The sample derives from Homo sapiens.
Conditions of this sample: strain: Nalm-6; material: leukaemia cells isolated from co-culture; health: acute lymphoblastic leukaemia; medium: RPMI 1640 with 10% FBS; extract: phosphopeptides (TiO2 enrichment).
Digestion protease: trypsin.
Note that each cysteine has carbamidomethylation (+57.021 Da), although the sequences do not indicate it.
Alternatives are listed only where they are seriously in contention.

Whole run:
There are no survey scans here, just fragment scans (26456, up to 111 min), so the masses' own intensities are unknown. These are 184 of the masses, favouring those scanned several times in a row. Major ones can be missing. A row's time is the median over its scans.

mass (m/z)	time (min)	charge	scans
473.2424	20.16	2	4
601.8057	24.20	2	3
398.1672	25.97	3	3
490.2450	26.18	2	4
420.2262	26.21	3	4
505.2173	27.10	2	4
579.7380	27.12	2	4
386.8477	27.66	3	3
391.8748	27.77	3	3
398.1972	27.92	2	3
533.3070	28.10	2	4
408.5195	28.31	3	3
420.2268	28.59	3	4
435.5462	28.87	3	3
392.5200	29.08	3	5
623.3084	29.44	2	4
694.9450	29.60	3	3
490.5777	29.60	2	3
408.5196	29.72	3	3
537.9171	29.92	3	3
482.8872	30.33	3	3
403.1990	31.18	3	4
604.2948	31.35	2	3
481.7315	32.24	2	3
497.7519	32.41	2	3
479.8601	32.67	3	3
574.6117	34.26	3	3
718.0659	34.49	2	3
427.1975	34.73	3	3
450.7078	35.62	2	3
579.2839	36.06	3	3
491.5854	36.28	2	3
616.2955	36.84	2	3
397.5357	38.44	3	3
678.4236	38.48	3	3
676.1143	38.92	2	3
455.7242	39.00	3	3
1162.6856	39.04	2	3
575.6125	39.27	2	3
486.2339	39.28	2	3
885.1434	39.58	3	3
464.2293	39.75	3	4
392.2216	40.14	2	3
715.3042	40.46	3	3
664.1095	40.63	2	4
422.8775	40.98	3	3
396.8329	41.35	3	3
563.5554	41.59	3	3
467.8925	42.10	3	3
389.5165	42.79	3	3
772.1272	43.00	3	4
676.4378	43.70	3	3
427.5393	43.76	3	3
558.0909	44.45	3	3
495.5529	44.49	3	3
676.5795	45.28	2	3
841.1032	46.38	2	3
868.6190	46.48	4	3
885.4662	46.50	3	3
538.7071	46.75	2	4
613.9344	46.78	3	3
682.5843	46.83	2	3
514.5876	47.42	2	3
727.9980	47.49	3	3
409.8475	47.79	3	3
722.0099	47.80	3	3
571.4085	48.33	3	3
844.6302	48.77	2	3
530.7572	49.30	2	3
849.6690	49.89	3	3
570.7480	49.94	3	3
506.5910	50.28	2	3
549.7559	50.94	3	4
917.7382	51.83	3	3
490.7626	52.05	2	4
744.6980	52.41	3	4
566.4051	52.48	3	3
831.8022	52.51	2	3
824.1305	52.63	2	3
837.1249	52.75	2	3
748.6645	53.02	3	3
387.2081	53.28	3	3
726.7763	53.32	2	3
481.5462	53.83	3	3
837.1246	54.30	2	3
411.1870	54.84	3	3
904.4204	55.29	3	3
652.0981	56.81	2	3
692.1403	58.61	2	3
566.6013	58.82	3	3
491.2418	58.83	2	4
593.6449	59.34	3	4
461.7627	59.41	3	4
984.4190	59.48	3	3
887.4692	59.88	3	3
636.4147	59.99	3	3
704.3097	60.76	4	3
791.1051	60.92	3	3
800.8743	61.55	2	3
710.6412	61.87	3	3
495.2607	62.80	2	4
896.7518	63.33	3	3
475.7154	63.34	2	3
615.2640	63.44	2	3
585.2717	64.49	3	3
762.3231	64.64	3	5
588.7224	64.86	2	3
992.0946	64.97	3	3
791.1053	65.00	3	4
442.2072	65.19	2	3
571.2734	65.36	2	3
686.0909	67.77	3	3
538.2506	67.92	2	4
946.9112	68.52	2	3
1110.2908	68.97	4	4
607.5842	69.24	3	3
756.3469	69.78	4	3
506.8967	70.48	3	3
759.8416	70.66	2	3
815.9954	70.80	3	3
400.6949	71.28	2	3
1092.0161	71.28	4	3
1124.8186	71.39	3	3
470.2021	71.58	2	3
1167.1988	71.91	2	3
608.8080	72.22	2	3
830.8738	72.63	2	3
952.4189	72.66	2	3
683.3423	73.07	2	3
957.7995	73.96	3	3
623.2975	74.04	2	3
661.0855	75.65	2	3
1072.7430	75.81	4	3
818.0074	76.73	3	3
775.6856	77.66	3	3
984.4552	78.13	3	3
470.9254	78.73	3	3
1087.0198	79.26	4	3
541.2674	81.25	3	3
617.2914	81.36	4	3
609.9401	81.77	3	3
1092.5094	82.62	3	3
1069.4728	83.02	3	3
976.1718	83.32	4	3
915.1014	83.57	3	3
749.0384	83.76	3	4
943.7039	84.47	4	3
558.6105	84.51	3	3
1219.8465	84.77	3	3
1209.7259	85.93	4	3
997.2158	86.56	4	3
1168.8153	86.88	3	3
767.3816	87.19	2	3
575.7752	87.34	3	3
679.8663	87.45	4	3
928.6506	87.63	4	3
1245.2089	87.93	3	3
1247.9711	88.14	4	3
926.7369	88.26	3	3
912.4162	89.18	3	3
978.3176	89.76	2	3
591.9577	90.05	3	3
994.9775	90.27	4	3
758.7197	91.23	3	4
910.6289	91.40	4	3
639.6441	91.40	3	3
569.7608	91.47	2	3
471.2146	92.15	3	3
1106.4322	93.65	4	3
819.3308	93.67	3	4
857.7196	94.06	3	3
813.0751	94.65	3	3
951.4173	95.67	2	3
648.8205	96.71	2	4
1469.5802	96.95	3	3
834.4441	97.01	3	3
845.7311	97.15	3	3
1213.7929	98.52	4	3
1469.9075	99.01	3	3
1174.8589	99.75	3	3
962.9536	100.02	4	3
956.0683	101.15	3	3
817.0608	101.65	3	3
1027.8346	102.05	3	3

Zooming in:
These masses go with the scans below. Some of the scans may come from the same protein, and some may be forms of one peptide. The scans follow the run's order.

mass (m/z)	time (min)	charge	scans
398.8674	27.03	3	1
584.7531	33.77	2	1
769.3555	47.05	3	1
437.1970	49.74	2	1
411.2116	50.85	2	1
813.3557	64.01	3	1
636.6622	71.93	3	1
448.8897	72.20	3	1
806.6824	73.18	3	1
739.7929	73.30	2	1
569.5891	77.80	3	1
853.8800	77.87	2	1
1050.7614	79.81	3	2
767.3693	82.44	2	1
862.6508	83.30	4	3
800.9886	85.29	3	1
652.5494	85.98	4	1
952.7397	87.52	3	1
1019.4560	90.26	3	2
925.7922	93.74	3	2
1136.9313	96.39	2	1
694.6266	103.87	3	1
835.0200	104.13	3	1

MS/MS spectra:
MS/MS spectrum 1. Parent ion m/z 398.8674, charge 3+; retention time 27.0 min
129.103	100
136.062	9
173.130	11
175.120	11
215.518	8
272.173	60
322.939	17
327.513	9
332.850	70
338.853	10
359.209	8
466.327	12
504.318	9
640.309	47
Annotation:
- y1+, 175.12
- y2+, 272.17
- y6-H3PO4+, 640.31
Ranked matches:
1. KSIKPSDS[+79.9663]PR | 60%
2. KSIKPS[+79.9663]DSPR | 25%
Positional isomers that this scan does not fully resolve.

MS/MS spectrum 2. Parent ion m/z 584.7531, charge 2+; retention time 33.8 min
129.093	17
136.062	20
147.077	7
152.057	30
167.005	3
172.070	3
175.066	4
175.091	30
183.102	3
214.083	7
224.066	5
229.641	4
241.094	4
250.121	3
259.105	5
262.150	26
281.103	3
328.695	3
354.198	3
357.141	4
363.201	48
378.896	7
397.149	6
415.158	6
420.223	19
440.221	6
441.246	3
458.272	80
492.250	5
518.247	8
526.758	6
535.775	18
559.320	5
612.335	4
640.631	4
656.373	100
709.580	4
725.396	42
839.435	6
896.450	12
Annotation:
- y2+, 262.15
- y4+, 458.27
- y5+, 559.32
- y6+, 656.37
- y4-NH3+, 441.25
- y7-H3PO4+, 725.40
- y7-H3PO4++, 363.20
- y8-H3PO4+, 839.44
- y8-H3PO4++, 420.22
- y10-H3PO4++, 492.25
- b3-H2O+, 214.08
- b5-H3PO4+, 415.16
- a2+, 147.08
- internal GN, 172.07
- internal SGN-H2O, 241.09
- internal SGN, 259.11
Ranked matches:
1. SSGNS[+79.9663]PTPVSR | 99%

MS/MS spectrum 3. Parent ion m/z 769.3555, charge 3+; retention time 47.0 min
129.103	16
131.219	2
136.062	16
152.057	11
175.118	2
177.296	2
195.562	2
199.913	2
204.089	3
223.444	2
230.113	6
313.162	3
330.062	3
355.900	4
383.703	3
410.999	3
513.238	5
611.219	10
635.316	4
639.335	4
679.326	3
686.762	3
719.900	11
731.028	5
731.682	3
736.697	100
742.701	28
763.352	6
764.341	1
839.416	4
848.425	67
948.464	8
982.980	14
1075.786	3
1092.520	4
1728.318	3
Annotation:
- y1+, 175.12
- y6+, 635.32
- y7+, 764.34
- y16++, 848.43
- y18++, 948.46
- b5+, 611.22
- b12++, 679.33
- y16-H2O++, 839.42
- y19-H3PO4++, 982.98
- b3-H3PO4+, 313.16
- b5-H3PO4+, 513.24
- b7-H3PO4++, 383.70
- precursor-H3PO4+++, 736.70
- precursor-H2O+++, 763.35
Ranked matches:
1. SRS[+79.9663]AEPRPELGPGQETGTNSR | 80%
2. S[+79.9663]RSAEPRPELGPGQETGTNSR | 10%
Positional isomers that this scan does not fully resolve.

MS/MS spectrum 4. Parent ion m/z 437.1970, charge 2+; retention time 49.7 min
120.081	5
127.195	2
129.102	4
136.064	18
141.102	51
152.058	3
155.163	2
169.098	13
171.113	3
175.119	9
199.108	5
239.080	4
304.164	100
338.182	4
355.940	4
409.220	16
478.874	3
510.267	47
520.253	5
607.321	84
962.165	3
Annotation:
- y1+, 175.12
- y2+, 338.18
- y3+, 409.22
- y4+, 510.27
- y5+, 607.32
- y5++, 304.16
- b2-H3PO4+, 169.10
- a2+, 239.08
- internal PT-CO, 171.11
- internal PT, 199.11
Ranked matches:
1. S[+79.9663]VPTAYR | 99%

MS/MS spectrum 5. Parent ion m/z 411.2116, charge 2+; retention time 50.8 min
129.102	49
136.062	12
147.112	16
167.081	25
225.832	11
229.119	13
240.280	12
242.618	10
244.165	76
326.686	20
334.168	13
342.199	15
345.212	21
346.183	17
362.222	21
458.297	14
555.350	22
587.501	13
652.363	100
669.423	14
Annotation:
- y1+, 147.11
- y2+, 244.17
- y3+, 345.21
- y4+, 458.30
- y5+, 555.35
- y1-H2O+, 129.10
- precursor-H3PO4++, 362.22
Ranked matches:
1. VS[+79.9663]PLTPK | 99%

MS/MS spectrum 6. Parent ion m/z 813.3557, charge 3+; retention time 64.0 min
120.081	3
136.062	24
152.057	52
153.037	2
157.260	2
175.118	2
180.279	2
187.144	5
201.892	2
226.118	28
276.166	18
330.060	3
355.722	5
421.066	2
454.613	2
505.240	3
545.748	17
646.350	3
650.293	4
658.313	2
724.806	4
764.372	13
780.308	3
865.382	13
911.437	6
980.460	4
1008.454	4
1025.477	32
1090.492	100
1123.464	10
Annotation:
- y1+, 175.12
- y2+, 276.17
- y5+, 650.29
- y7+, 865.38
- y9+, 1090.49
- y9++, 545.75
- y11++, 658.31
- b10+, 1123.46
- b8-H3PO4+, 764.37
- b9-H3PO4+, 911.44
- b10-H3PO4+, 1025.48
- internal PQ, 226.12
- F immonium, 120.08
Ranked matches:
1. ASLNHS[+79.9663]TAFNPQPQSQMQDTR | 40%
2. AS[+79.9663]LNHSTAFNPQPQSQMQDTR | 30%
3. ASLNHST[+79.9663]AFNPQPQSQMQDTR | 20%
Positional isomers that this scan does not fully resolve.

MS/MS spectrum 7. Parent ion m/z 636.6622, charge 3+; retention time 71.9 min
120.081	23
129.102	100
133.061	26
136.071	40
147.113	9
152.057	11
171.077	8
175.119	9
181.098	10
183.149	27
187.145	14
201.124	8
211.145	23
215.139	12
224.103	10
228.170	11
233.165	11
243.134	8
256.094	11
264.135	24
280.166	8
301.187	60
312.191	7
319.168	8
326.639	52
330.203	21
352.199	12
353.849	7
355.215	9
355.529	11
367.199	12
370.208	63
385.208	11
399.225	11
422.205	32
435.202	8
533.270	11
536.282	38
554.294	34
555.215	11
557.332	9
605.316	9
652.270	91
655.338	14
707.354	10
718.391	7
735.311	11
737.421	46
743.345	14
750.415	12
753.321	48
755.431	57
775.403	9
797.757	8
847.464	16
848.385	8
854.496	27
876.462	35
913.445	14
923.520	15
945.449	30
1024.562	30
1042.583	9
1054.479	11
Annotation:
- y1+, 147.11
- y3+, 301.19
- y5+, 555.22
- y6+, 652.27
- y6++, 326.64
- y7+, 753.32
- y10+, 1054.48
- b2+, 228.17
- b5+, 557.33
- b7+, 755.43
- b8+, 854.50
- b10+, 1042.58
- y1-H2O+, 129.10
- y4-H3PO4+, 370.21
- y6-H3PO4+, 554.29
- y7-H3PO4+, 655.34
- y7-H2O+, 735.31
- y8-H2O+, 848.39
- b2-NH3+, 211.15
- b7-H2O+, 737.42
- b9-H2O+, 923.52
- b10-H2O+, 1024.56
- internal TL-CO, 187.15
- internal TV, 201.12
- internal TL, 215.14
- internal LE, 243.13
- internal LTP, 312.19
- internal SPTV, 385.21
- internal LTPS, 399.23
Ranked matches:
1. VKLESPTVSTLTPSS[+79.9663]PGK | 95%

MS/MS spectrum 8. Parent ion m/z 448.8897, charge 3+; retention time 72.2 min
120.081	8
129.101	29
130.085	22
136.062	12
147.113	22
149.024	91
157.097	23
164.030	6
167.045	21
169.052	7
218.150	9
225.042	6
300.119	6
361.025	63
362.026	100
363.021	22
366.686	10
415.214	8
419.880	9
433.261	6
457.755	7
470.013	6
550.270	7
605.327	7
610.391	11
Annotation: no ion series assigned
Ranked matches: unidentified

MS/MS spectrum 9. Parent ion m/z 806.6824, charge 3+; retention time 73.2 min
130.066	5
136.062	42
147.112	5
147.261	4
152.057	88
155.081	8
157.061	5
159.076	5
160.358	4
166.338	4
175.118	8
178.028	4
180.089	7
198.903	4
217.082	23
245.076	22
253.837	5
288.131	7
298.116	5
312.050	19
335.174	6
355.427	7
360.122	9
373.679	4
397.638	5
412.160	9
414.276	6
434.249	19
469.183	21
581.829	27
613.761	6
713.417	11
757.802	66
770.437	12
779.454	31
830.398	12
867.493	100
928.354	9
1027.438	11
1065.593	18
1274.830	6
Annotation:
- y1+, 147.11
- y4+, 414.28
- y7+, 713.42
- y8+, 770.44
- y9+, 867.49
- y9++, 434.25
- y11+, 1065.59
- y12++, 581.83
- b2+, 245.08
- a2+, 217.08
Ranked matches:
1. DEEQS[+79.9663]EADAGSGPPTPGPTTLGPK | 60%
2. DEEQSEADAGS[+79.9663]GPPTPGPTTLGPK | 30%
Positional isomers that this scan does not fully resolve.

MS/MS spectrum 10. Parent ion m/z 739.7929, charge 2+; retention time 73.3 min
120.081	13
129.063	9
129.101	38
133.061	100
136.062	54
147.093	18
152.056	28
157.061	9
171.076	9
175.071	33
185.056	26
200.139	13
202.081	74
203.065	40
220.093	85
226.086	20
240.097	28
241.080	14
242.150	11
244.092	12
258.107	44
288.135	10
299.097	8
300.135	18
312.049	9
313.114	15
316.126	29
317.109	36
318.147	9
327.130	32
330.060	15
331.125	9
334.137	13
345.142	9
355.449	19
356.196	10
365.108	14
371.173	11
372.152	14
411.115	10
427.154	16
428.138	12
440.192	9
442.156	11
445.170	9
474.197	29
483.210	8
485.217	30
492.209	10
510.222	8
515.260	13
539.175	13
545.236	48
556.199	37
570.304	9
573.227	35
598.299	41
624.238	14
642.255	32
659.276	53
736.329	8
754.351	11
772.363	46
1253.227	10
Annotation:
- y1+, 133.06
- y2+, 220.09
- y3+, 334.14
- b2+, 175.07
- y2-H2O+, 202.08
- y2-NH3+, 203.07
- y3-H2O+, 316.13
- y3-NH3+, 317.11
- y4-H2O+, 445.17
- y5-H2O+, 573.23
- b2-H2O+, 157.06
- b3-H3PO4+, 258.11
- b4-H3PO4+, 345.14
- b5-H3PO4+, 492.21
- internal ENS-H2O, 313.11
- internal ENS, 331.13
- internal QEN, 372.15
- F immonium, 120.08
Ranked matches:
1. SST[+79.9663]SFANIQENSN | 45%
2. SSTS[+79.9663]FANIQENSN | 35%
3. SS[+79.9663]TSFANIQENSN | 5%
Positional isomers that this scan does not fully resolve.

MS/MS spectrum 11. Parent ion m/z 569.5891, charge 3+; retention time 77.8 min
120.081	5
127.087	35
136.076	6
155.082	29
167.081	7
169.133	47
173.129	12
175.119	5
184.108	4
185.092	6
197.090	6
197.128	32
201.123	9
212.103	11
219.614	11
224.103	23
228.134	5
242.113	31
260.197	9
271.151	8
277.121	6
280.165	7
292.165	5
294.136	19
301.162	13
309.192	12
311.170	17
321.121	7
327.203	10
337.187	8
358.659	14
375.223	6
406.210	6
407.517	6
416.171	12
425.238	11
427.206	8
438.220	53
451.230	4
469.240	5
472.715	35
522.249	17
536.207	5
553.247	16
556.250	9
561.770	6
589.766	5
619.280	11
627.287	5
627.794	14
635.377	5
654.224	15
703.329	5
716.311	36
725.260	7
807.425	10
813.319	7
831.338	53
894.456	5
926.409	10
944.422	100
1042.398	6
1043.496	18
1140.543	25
Annotation:
- y1+, 175.12
- y8+, 1042.40
- b2+, 155.08
- b3+, 242.11
- b5+, 469.24
- y3-H3PO4+, 301.16
- y4-H3PO4+, 438.22
- y4-H3PO4++, 219.61
- y5-H3PO4+, 553.25
- y6-H3PO4+, 716.31
- y6-H3PO4++, 358.66
- y7-H3PO4+, 831.34
- y7-H3PO4++, 416.17
- y8-H3PO4+, 944.42
- y8-H3PO4++, 472.72
- y9-H3PO4+, 1043.50
- y9-H3PO4++, 522.25
- y10-H3PO4+, 1140.54
- y11-H3PO4++, 627.79
- b3-H2O+, 224.10
- b4-H2O+, 337.19
- b5-H2O+, 451.23
- a2+, 127.09
- internal PS-H2O, 167.08
- internal PV-CO, 169.13
- internal SL-CO, 173.13
- internal NP-CO, 184.11
- internal PS, 185.09
- internal PV, 197.13
- internal SL, 201.12
- internal NP, 212.10
- internal LN, 228.13
- internal NPV, 311.17
- internal PVLD, 425.24
- internal PVLDYD, 703.33
- Y immonium, 136.08
Ranked matches:
1. GPSLNPVLDYDHGS[+79.9663]R | 99%

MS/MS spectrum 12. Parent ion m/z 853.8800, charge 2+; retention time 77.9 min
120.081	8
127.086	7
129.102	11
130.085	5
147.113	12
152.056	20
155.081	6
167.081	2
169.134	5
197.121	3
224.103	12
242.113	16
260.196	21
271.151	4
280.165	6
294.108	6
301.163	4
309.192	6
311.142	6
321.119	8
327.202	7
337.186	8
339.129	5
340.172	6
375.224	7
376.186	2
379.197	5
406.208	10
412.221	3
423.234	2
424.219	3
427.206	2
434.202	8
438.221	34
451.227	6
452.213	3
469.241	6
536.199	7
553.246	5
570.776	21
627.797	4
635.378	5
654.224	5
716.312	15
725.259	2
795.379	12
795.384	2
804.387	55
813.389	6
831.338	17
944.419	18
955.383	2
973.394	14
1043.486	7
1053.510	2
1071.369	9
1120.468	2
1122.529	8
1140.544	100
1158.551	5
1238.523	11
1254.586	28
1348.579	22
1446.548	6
The same neutral mass as scan 11, at another charge and at about the same time. Shared peaks include scan 11's b2+, b3+ and b5+.
Annotation:
- y4+, 536.20
- y10+, 1238.52
- b2+, 155.08
- b3+, 242.11
- b5+, 469.24
- y3-H3PO4+, 301.16
- y4-H3PO4+, 438.22
- y5-H3PO4+, 553.25
- y6-H3PO4+, 716.31
- y7-H3PO4+, 831.34
- y8-H3PO4+, 944.42
- y9-H3PO4+, 1043.49
- y10-H3PO4+, 1140.54
- y10-H3PO4++, 570.78
- y11-H3PO4+, 1254.59
- y11-H3PO4++, 627.80
- b3-H2O+, 224.10
- b4-H2O+, 337.19
- b5-H2O+, 451.23
- b5-NH3+, 452.21
- a2+, 127.09
- internal PSLN, 412.22
Ranked matches:
1. GPSLNPVLDYDHGS[+79.9663]R | 99%

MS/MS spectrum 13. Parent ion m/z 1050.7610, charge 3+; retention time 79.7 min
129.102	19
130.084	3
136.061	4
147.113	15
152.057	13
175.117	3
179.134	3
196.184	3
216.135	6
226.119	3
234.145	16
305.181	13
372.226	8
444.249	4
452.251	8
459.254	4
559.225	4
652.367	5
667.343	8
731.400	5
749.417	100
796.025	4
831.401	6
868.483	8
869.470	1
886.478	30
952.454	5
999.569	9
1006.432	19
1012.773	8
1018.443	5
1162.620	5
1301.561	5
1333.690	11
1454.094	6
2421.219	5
Annotation:
- y1+, 147.11
- y2+, 234.15
- y3+, 305.18
- y4+, 452.25
- y6+, 652.37
- y7+, 749.42
- y8+, 886.48
- y9+, 999.57
- y10+, 1162.62
- y12+, 1333.69
- y12++, 667.34
- b2+, 216.14
- b4+, 372.23
- b5+, 459.25
- y1-H2O+, 129.10
Ranked matches:
1. KSGVSS[+79.9663]DNEDDDDEEDGNYLHPSLFASK | 75%
2. KSGVS[+79.9663]SDNEDDDDEEDGNYLHPSLFASK | 10%
Positional isomers that this scan does not fully resolve.

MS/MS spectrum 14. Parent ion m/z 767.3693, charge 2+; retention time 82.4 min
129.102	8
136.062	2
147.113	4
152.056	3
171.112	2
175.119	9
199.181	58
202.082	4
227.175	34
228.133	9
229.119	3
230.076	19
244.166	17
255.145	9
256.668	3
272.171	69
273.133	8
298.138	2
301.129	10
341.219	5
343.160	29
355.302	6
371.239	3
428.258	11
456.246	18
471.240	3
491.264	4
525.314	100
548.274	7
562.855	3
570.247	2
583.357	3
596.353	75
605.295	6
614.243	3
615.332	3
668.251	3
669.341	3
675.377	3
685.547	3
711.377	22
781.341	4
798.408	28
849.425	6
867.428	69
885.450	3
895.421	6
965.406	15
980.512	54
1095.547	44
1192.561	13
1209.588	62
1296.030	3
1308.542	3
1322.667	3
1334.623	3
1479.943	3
Annotation:
- y1+, 175.12
- y2+, 272.17
- y3+, 371.24
- y4+, 428.26
- y5+, 525.31
- y6+, 596.35
- y7+, 711.38
- y8+, 798.41
- y9+, 965.41
- b2+, 227.18
- b3+, 341.22
- b4+, 456.25
- y2-NH3+, 255.15
- y9-H3PO4+, 867.43
- y10-H3PO4+, 980.51
- y11-H3PO4+, 1095.55
- y11-H3PO4++, 548.27
- y12-H3PO4+, 1209.59
- y12-H3PO4++, 605.30
- y13-H3PO4+, 1322.67
- a2+, 199.18
- internal ND-CO, 202.08
- internal LN, 228.13
- internal DL, 229.12
- internal ND, 230.08
- internal LND, 343.16
Ranked matches:
1. ILNDLS[+79.9663]SDAPGVPR | 98%

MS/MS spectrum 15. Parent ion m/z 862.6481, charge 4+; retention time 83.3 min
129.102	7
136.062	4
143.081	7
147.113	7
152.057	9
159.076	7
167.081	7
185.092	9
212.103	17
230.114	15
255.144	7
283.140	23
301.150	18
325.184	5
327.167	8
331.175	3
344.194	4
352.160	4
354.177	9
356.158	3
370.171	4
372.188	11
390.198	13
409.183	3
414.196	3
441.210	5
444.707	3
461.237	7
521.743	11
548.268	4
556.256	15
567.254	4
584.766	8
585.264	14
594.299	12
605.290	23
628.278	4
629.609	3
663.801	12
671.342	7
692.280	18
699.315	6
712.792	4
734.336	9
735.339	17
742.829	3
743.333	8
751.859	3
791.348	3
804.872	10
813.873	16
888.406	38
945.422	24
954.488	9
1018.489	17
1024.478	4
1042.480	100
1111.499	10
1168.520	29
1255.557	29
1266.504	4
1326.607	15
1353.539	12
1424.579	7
Annotation: no ion series assigned
Ranked matches: not identified

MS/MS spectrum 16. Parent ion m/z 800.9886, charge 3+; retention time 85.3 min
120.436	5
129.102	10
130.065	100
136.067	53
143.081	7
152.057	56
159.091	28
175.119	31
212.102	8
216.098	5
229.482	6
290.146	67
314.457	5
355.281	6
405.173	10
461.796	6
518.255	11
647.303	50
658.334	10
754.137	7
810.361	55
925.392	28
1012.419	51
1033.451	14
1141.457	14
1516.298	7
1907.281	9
Annotation:
- y1+, 175.12
- y2+, 290.15
- y3+, 405.17
- y4+, 518.26
- y5+, 647.30
- y6+, 810.36
- y7+, 925.39
- y8+, 1012.42
- y9+, 1141.46
- internal NT, 216.10
- W immonium, 159.09
Ranked matches:
1. KNTFTAWS[+79.9663]DEESDYEIDDR | 45%
2. KNTFT[+79.9663]AWSDEESDYEIDDR | 30%
3. KNT[+79.9663]FTAWSDEESDYEIDDR | 20%
Positional isomers that this scan does not fully resolve.

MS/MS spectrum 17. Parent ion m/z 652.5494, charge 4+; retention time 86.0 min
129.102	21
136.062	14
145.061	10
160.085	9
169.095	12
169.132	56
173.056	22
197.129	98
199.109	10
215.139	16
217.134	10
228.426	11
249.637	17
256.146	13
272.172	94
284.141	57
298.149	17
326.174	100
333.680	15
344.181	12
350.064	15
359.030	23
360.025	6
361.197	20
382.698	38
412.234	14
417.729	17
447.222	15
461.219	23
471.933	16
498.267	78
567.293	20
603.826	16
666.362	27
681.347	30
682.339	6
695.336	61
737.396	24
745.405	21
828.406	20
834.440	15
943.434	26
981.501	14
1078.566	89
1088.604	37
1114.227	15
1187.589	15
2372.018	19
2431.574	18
Annotation:
- b5+, 567.29
- b6+, 666.36
- b6++, 333.68
- b7+, 737.40
- b8+, 834.44
- b8++, 417.73
- y1-H2O+, 129.10
- y18-NH3+, 2372.02
Ranked matches:
1. AFYKGVAPLWMRQIPY[+79.9663]T[+79.9663]M[+15.9949]MK | 25%
2. AFYKGVAPLWMRQIPY[+79.9663]T[+79.9663]MM[+15.9949]K | 25%
3. AFYKGVAPLWM[+15.9949]RQIPY[+79.9663]T[+79.9663]MMK | 10%
Positional isomers that this scan does not fully resolve.

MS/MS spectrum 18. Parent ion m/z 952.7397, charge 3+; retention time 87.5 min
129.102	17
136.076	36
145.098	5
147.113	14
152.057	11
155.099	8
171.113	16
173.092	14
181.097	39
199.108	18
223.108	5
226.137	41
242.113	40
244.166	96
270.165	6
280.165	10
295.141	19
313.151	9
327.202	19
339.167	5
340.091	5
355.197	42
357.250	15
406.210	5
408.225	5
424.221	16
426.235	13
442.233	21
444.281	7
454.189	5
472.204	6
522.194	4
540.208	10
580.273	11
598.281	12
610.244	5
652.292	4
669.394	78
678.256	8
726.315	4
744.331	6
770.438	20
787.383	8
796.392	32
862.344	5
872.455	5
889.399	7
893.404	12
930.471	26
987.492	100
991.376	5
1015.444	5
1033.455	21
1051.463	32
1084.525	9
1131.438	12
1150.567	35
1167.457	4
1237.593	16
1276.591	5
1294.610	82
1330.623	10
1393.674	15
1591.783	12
Annotation:
- y1+, 147.11
- y2+, 244.17
- y3+, 357.25
- y4+, 444.28
- y6+, 669.39
- y7+, 770.44
- y8+, 930.47
- y9+, 987.49
- y11+, 1237.59
- y12+, 1294.61
- y13+, 1393.67
- y15+, 1591.78
- y15++, 796.39
- b2+, 173.09
- b3+, 340.09
- b5+, 540.21
- y1-H2O+, 129.10
- y12-H2O+, 1276.59
- y15-H2O++, 787.38
- b3-H3PO4+, 242.11
- b4-H3PO4+, 355.20
- b5-H3PO4+, 442.23
- b5-H2O+, 522.19
- b12-H3PO4+, 1167.46
- a2+, 145.10
- internal TP-CO, 171.11
- internal TP-H2O, 181.10
- internal TP, 199.11
- internal PQS-H2O, 295.14
- internal PQS, 313.15
- internal PQSL, 426.24
- internal PSEGT, 472.20
- Y immonium, 136.08
Ranked matches:
1. TAS[+79.9663]ISSS[+79.9663]PSEGTPTVGSYGCTPQSLPK | 60%
2. TAS[+79.9663]ISSSPSEGT[+79.9663]PTVGSYGCTPQSLPK | 15%
3. TAS[+79.9663]ISSSPS[+79.9663]EGTPTVGSYGCTPQSLPK | 15%
4. TAS[+79.9663]ISS[+79.9663]SPSEGTPTVGSYGCTPQSLPK | 5%
Positional isomers that this scan does not fully resolve.

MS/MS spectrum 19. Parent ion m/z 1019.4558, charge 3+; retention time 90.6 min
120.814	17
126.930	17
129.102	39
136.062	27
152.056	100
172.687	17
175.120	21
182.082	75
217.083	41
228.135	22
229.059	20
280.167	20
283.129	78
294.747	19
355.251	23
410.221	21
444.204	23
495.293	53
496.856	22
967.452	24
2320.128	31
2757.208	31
Annotation: no ion series assigned
Ranked matches: unknown

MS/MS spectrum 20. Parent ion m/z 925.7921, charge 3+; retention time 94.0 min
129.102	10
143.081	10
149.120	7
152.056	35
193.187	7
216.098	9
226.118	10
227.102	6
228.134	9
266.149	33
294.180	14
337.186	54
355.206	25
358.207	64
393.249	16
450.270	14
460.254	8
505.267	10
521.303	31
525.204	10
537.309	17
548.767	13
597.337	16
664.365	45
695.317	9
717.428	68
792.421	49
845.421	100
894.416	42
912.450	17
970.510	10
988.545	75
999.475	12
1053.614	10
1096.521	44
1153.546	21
Annotation:
- y4+, 358.21
- y5+, 525.20
- y7+, 695.32
- y19++, 894.42
- b2+, 143.08
- b7+, 664.37
- b8+, 792.42
- b10+, 988.55
- y1-H2O+, 129.10
- y7-H3PO4+, 597.34
- y10-H3PO4+, 912.45
- y11-H3PO4+, 999.48
- y12-H3PO4+, 1096.52
- y12-H3PO4++, 548.77
- y13-H3PO4+, 1153.55
- y19-H3PO4++, 845.42
- internal QP, 226.12
- internal EP, 227.10
- internal VQ, 228.13
- internal PPA, 266.15
- internal PPV, 294.18
- internal PPAA, 337.19
- internal PPVV, 393.25
- internal PPAAL, 450.27
- internal PPVVQ, 521.30
Ranked matches:
1. AAEPPVVQPVPPAALSGPSGEEGLS[+79.9663]PGGK | 90%

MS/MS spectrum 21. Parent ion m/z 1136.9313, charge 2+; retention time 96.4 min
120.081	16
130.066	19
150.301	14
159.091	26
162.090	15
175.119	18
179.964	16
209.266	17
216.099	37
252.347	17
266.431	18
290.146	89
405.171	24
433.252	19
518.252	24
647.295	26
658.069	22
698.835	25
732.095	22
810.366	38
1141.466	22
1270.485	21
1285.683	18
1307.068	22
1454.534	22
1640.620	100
Annotation:
- y1+, 175.12
- y2+, 290.15
- y3+, 405.17
- y4+, 518.25
- y5+, 647.30
- y6+, 810.37
- y9+, 1141.47
- y10+, 1270.49
- b2+, 216.10
- y12-H3PO4+, 1454.53
- y13-H3PO4+, 1640.62
- F immonium, 120.08
- W immonium, 159.09
Ranked matches:
1. NTFTAWS[+79.9663]DEESDYEIDDR | 95%

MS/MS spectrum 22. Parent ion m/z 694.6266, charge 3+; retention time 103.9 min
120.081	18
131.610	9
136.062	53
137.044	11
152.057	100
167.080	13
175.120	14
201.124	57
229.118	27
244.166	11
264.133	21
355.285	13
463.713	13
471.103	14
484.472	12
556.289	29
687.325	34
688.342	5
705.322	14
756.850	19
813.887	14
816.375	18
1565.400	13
Annotation:
- y1+, 175.12
- y4+, 556.29
- y5+, 687.33
- y6+, 816.38
- y13++, 756.85
- b2+, 229.12
- y7-H2O++, 463.71
- a2+, 201.12
- F immonium, 120.08
Ranked matches:
1. DLSSS[+79.9663]PPGPYGQEMYAFR | 60%
2. DLS[+79.9663]SSPPGPYGQEMYAFR | 15%
3. DLSS[+79.9663]SPPGPYGQEMYAFR | 10%
Positional isomers that this scan does not fully resolve.

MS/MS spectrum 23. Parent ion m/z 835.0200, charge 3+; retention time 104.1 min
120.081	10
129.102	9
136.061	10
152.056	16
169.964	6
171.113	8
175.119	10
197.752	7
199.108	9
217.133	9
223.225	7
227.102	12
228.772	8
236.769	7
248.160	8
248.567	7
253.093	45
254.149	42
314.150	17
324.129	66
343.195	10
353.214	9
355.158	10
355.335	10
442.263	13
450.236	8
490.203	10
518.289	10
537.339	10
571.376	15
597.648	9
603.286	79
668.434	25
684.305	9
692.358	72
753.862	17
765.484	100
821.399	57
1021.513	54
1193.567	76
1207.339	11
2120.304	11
Annotation:
- y1+, 175.12
- y4+, 518.29
- y6+, 692.36
- y7+, 821.40
- y9+, 1021.51
- y11+, 1193.57
- b2+, 253.09
- b3+, 324.13
- y14-H3PO4++, 753.86
- b5-H3PO4+, 490.20
- b6-H3PO4+, 603.29
- internal PT-CO, 171.11
- internal PT, 199.11
- F immonium, 120.08
Ranked matches:
1. DHAPS[+79.9663]IPTS[+79.9663]PFGDSLESSTELR | 90%
2. DHAPSIPT[+79.9663]S[+79.9663]PFGDSLESSTELR | 5%
Positional isomers that this scan does not fully resolve.

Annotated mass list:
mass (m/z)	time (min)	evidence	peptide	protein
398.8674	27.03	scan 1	KSIKPSDS[+79.9663]PR (site uncertain)	ZNF592
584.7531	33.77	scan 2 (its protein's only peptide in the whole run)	SSGNS[+79.9663]PTPVSR	BAG4 (rests on one peptide)
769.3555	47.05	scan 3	SRS[+79.9663]AEPRPELGPGQETGTNSR (site uncertain)	MTCL1
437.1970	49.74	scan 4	S[+79.9663]VPTAYR	SFSWAP
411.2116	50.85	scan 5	VS[+79.9663]PLTPK	KDM3B
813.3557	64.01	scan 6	ASLNHS[+79.9663]TAFNPQPQSQMQDTR (site uncertain)	RUNX1
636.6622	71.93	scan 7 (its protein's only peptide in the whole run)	VKLESPTVSTLTPSS[+79.9663]PGK	PYCR2 (rests on one peptide)
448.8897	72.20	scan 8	unassigned	-
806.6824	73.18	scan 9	DEEQS[+79.9663]EADAGSGPPTPGPTTLGPK (site uncertain)	SRCAP
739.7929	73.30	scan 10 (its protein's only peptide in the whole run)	SST[+79.9663]SFANIQENSN (site uncertain)	OSTM1 (rests on one peptide)
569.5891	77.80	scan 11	GPSLNPVLDYDHGS[+79.9663]R	MATR3
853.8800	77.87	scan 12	GPSLNPVLDYDHGS[+79.9663]R	MATR3
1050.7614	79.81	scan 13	KSGVSS[+79.9663]DNEDDDDEEDGNYLHPSLFASK (site uncertain)	SFSWAP
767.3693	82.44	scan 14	ILNDLS[+79.9663]SDAPGVPR	CREB1 (or a close relative)
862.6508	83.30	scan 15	unassigned	-
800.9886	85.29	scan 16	KNTFTAWS[+79.9663]DEESDYEIDDR (site uncertain)	LARP1
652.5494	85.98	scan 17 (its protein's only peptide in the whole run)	AFYKGVAPLWMRQIPY[+79.9663]T[+79.9663]M[+15.9949]MK (only a guess)	SLC25A3, if the peptide is right (rests on one peptide)
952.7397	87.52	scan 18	TAS[+79.9663]ISSS[+79.9663]PSEGTPTVGSYGCTPQSLPK (site uncertain)	LARP1
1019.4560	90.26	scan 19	unassigned	-
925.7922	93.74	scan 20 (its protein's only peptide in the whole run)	AAEPPVVQPVPPAALSGPSGEEGLS[+79.9663]PGGK	KDM6B (rests on one peptide)
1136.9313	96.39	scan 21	NTFTAWS[+79.9663]DEESDYEIDDR	LARP1
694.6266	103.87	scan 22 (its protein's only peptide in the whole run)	DLSSS[+79.9663]PPGPYGQEMYAFR (site uncertain)	PRKAB2 (rests on one peptide)
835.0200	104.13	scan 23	DHAPS[+79.9663]IPTS[+79.9663]PFGDSLESSTELR (site uncertain)	MTCL1

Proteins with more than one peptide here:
- Scans 3 and 23: 2 peptides of Microtubule cross-linking factor 1 (MTCL1, Q9Y4B5). These scans cover residues 614-635 and 1789-1809 of its 1905 residues.
- Scans 4 and 13: 2 peptides of Splicing factor, suppressor of white-apricot homolog (SFSWAP, Q12872). These scans cover residues 278-305 and 824-830 of its 951 residues.
- Scans 16, 18 and 21: 3 peptides of La-related protein 1 (LARP1, Q6PKG0). These scans cover residues 620-638 and 845-871 of its 1096 residues.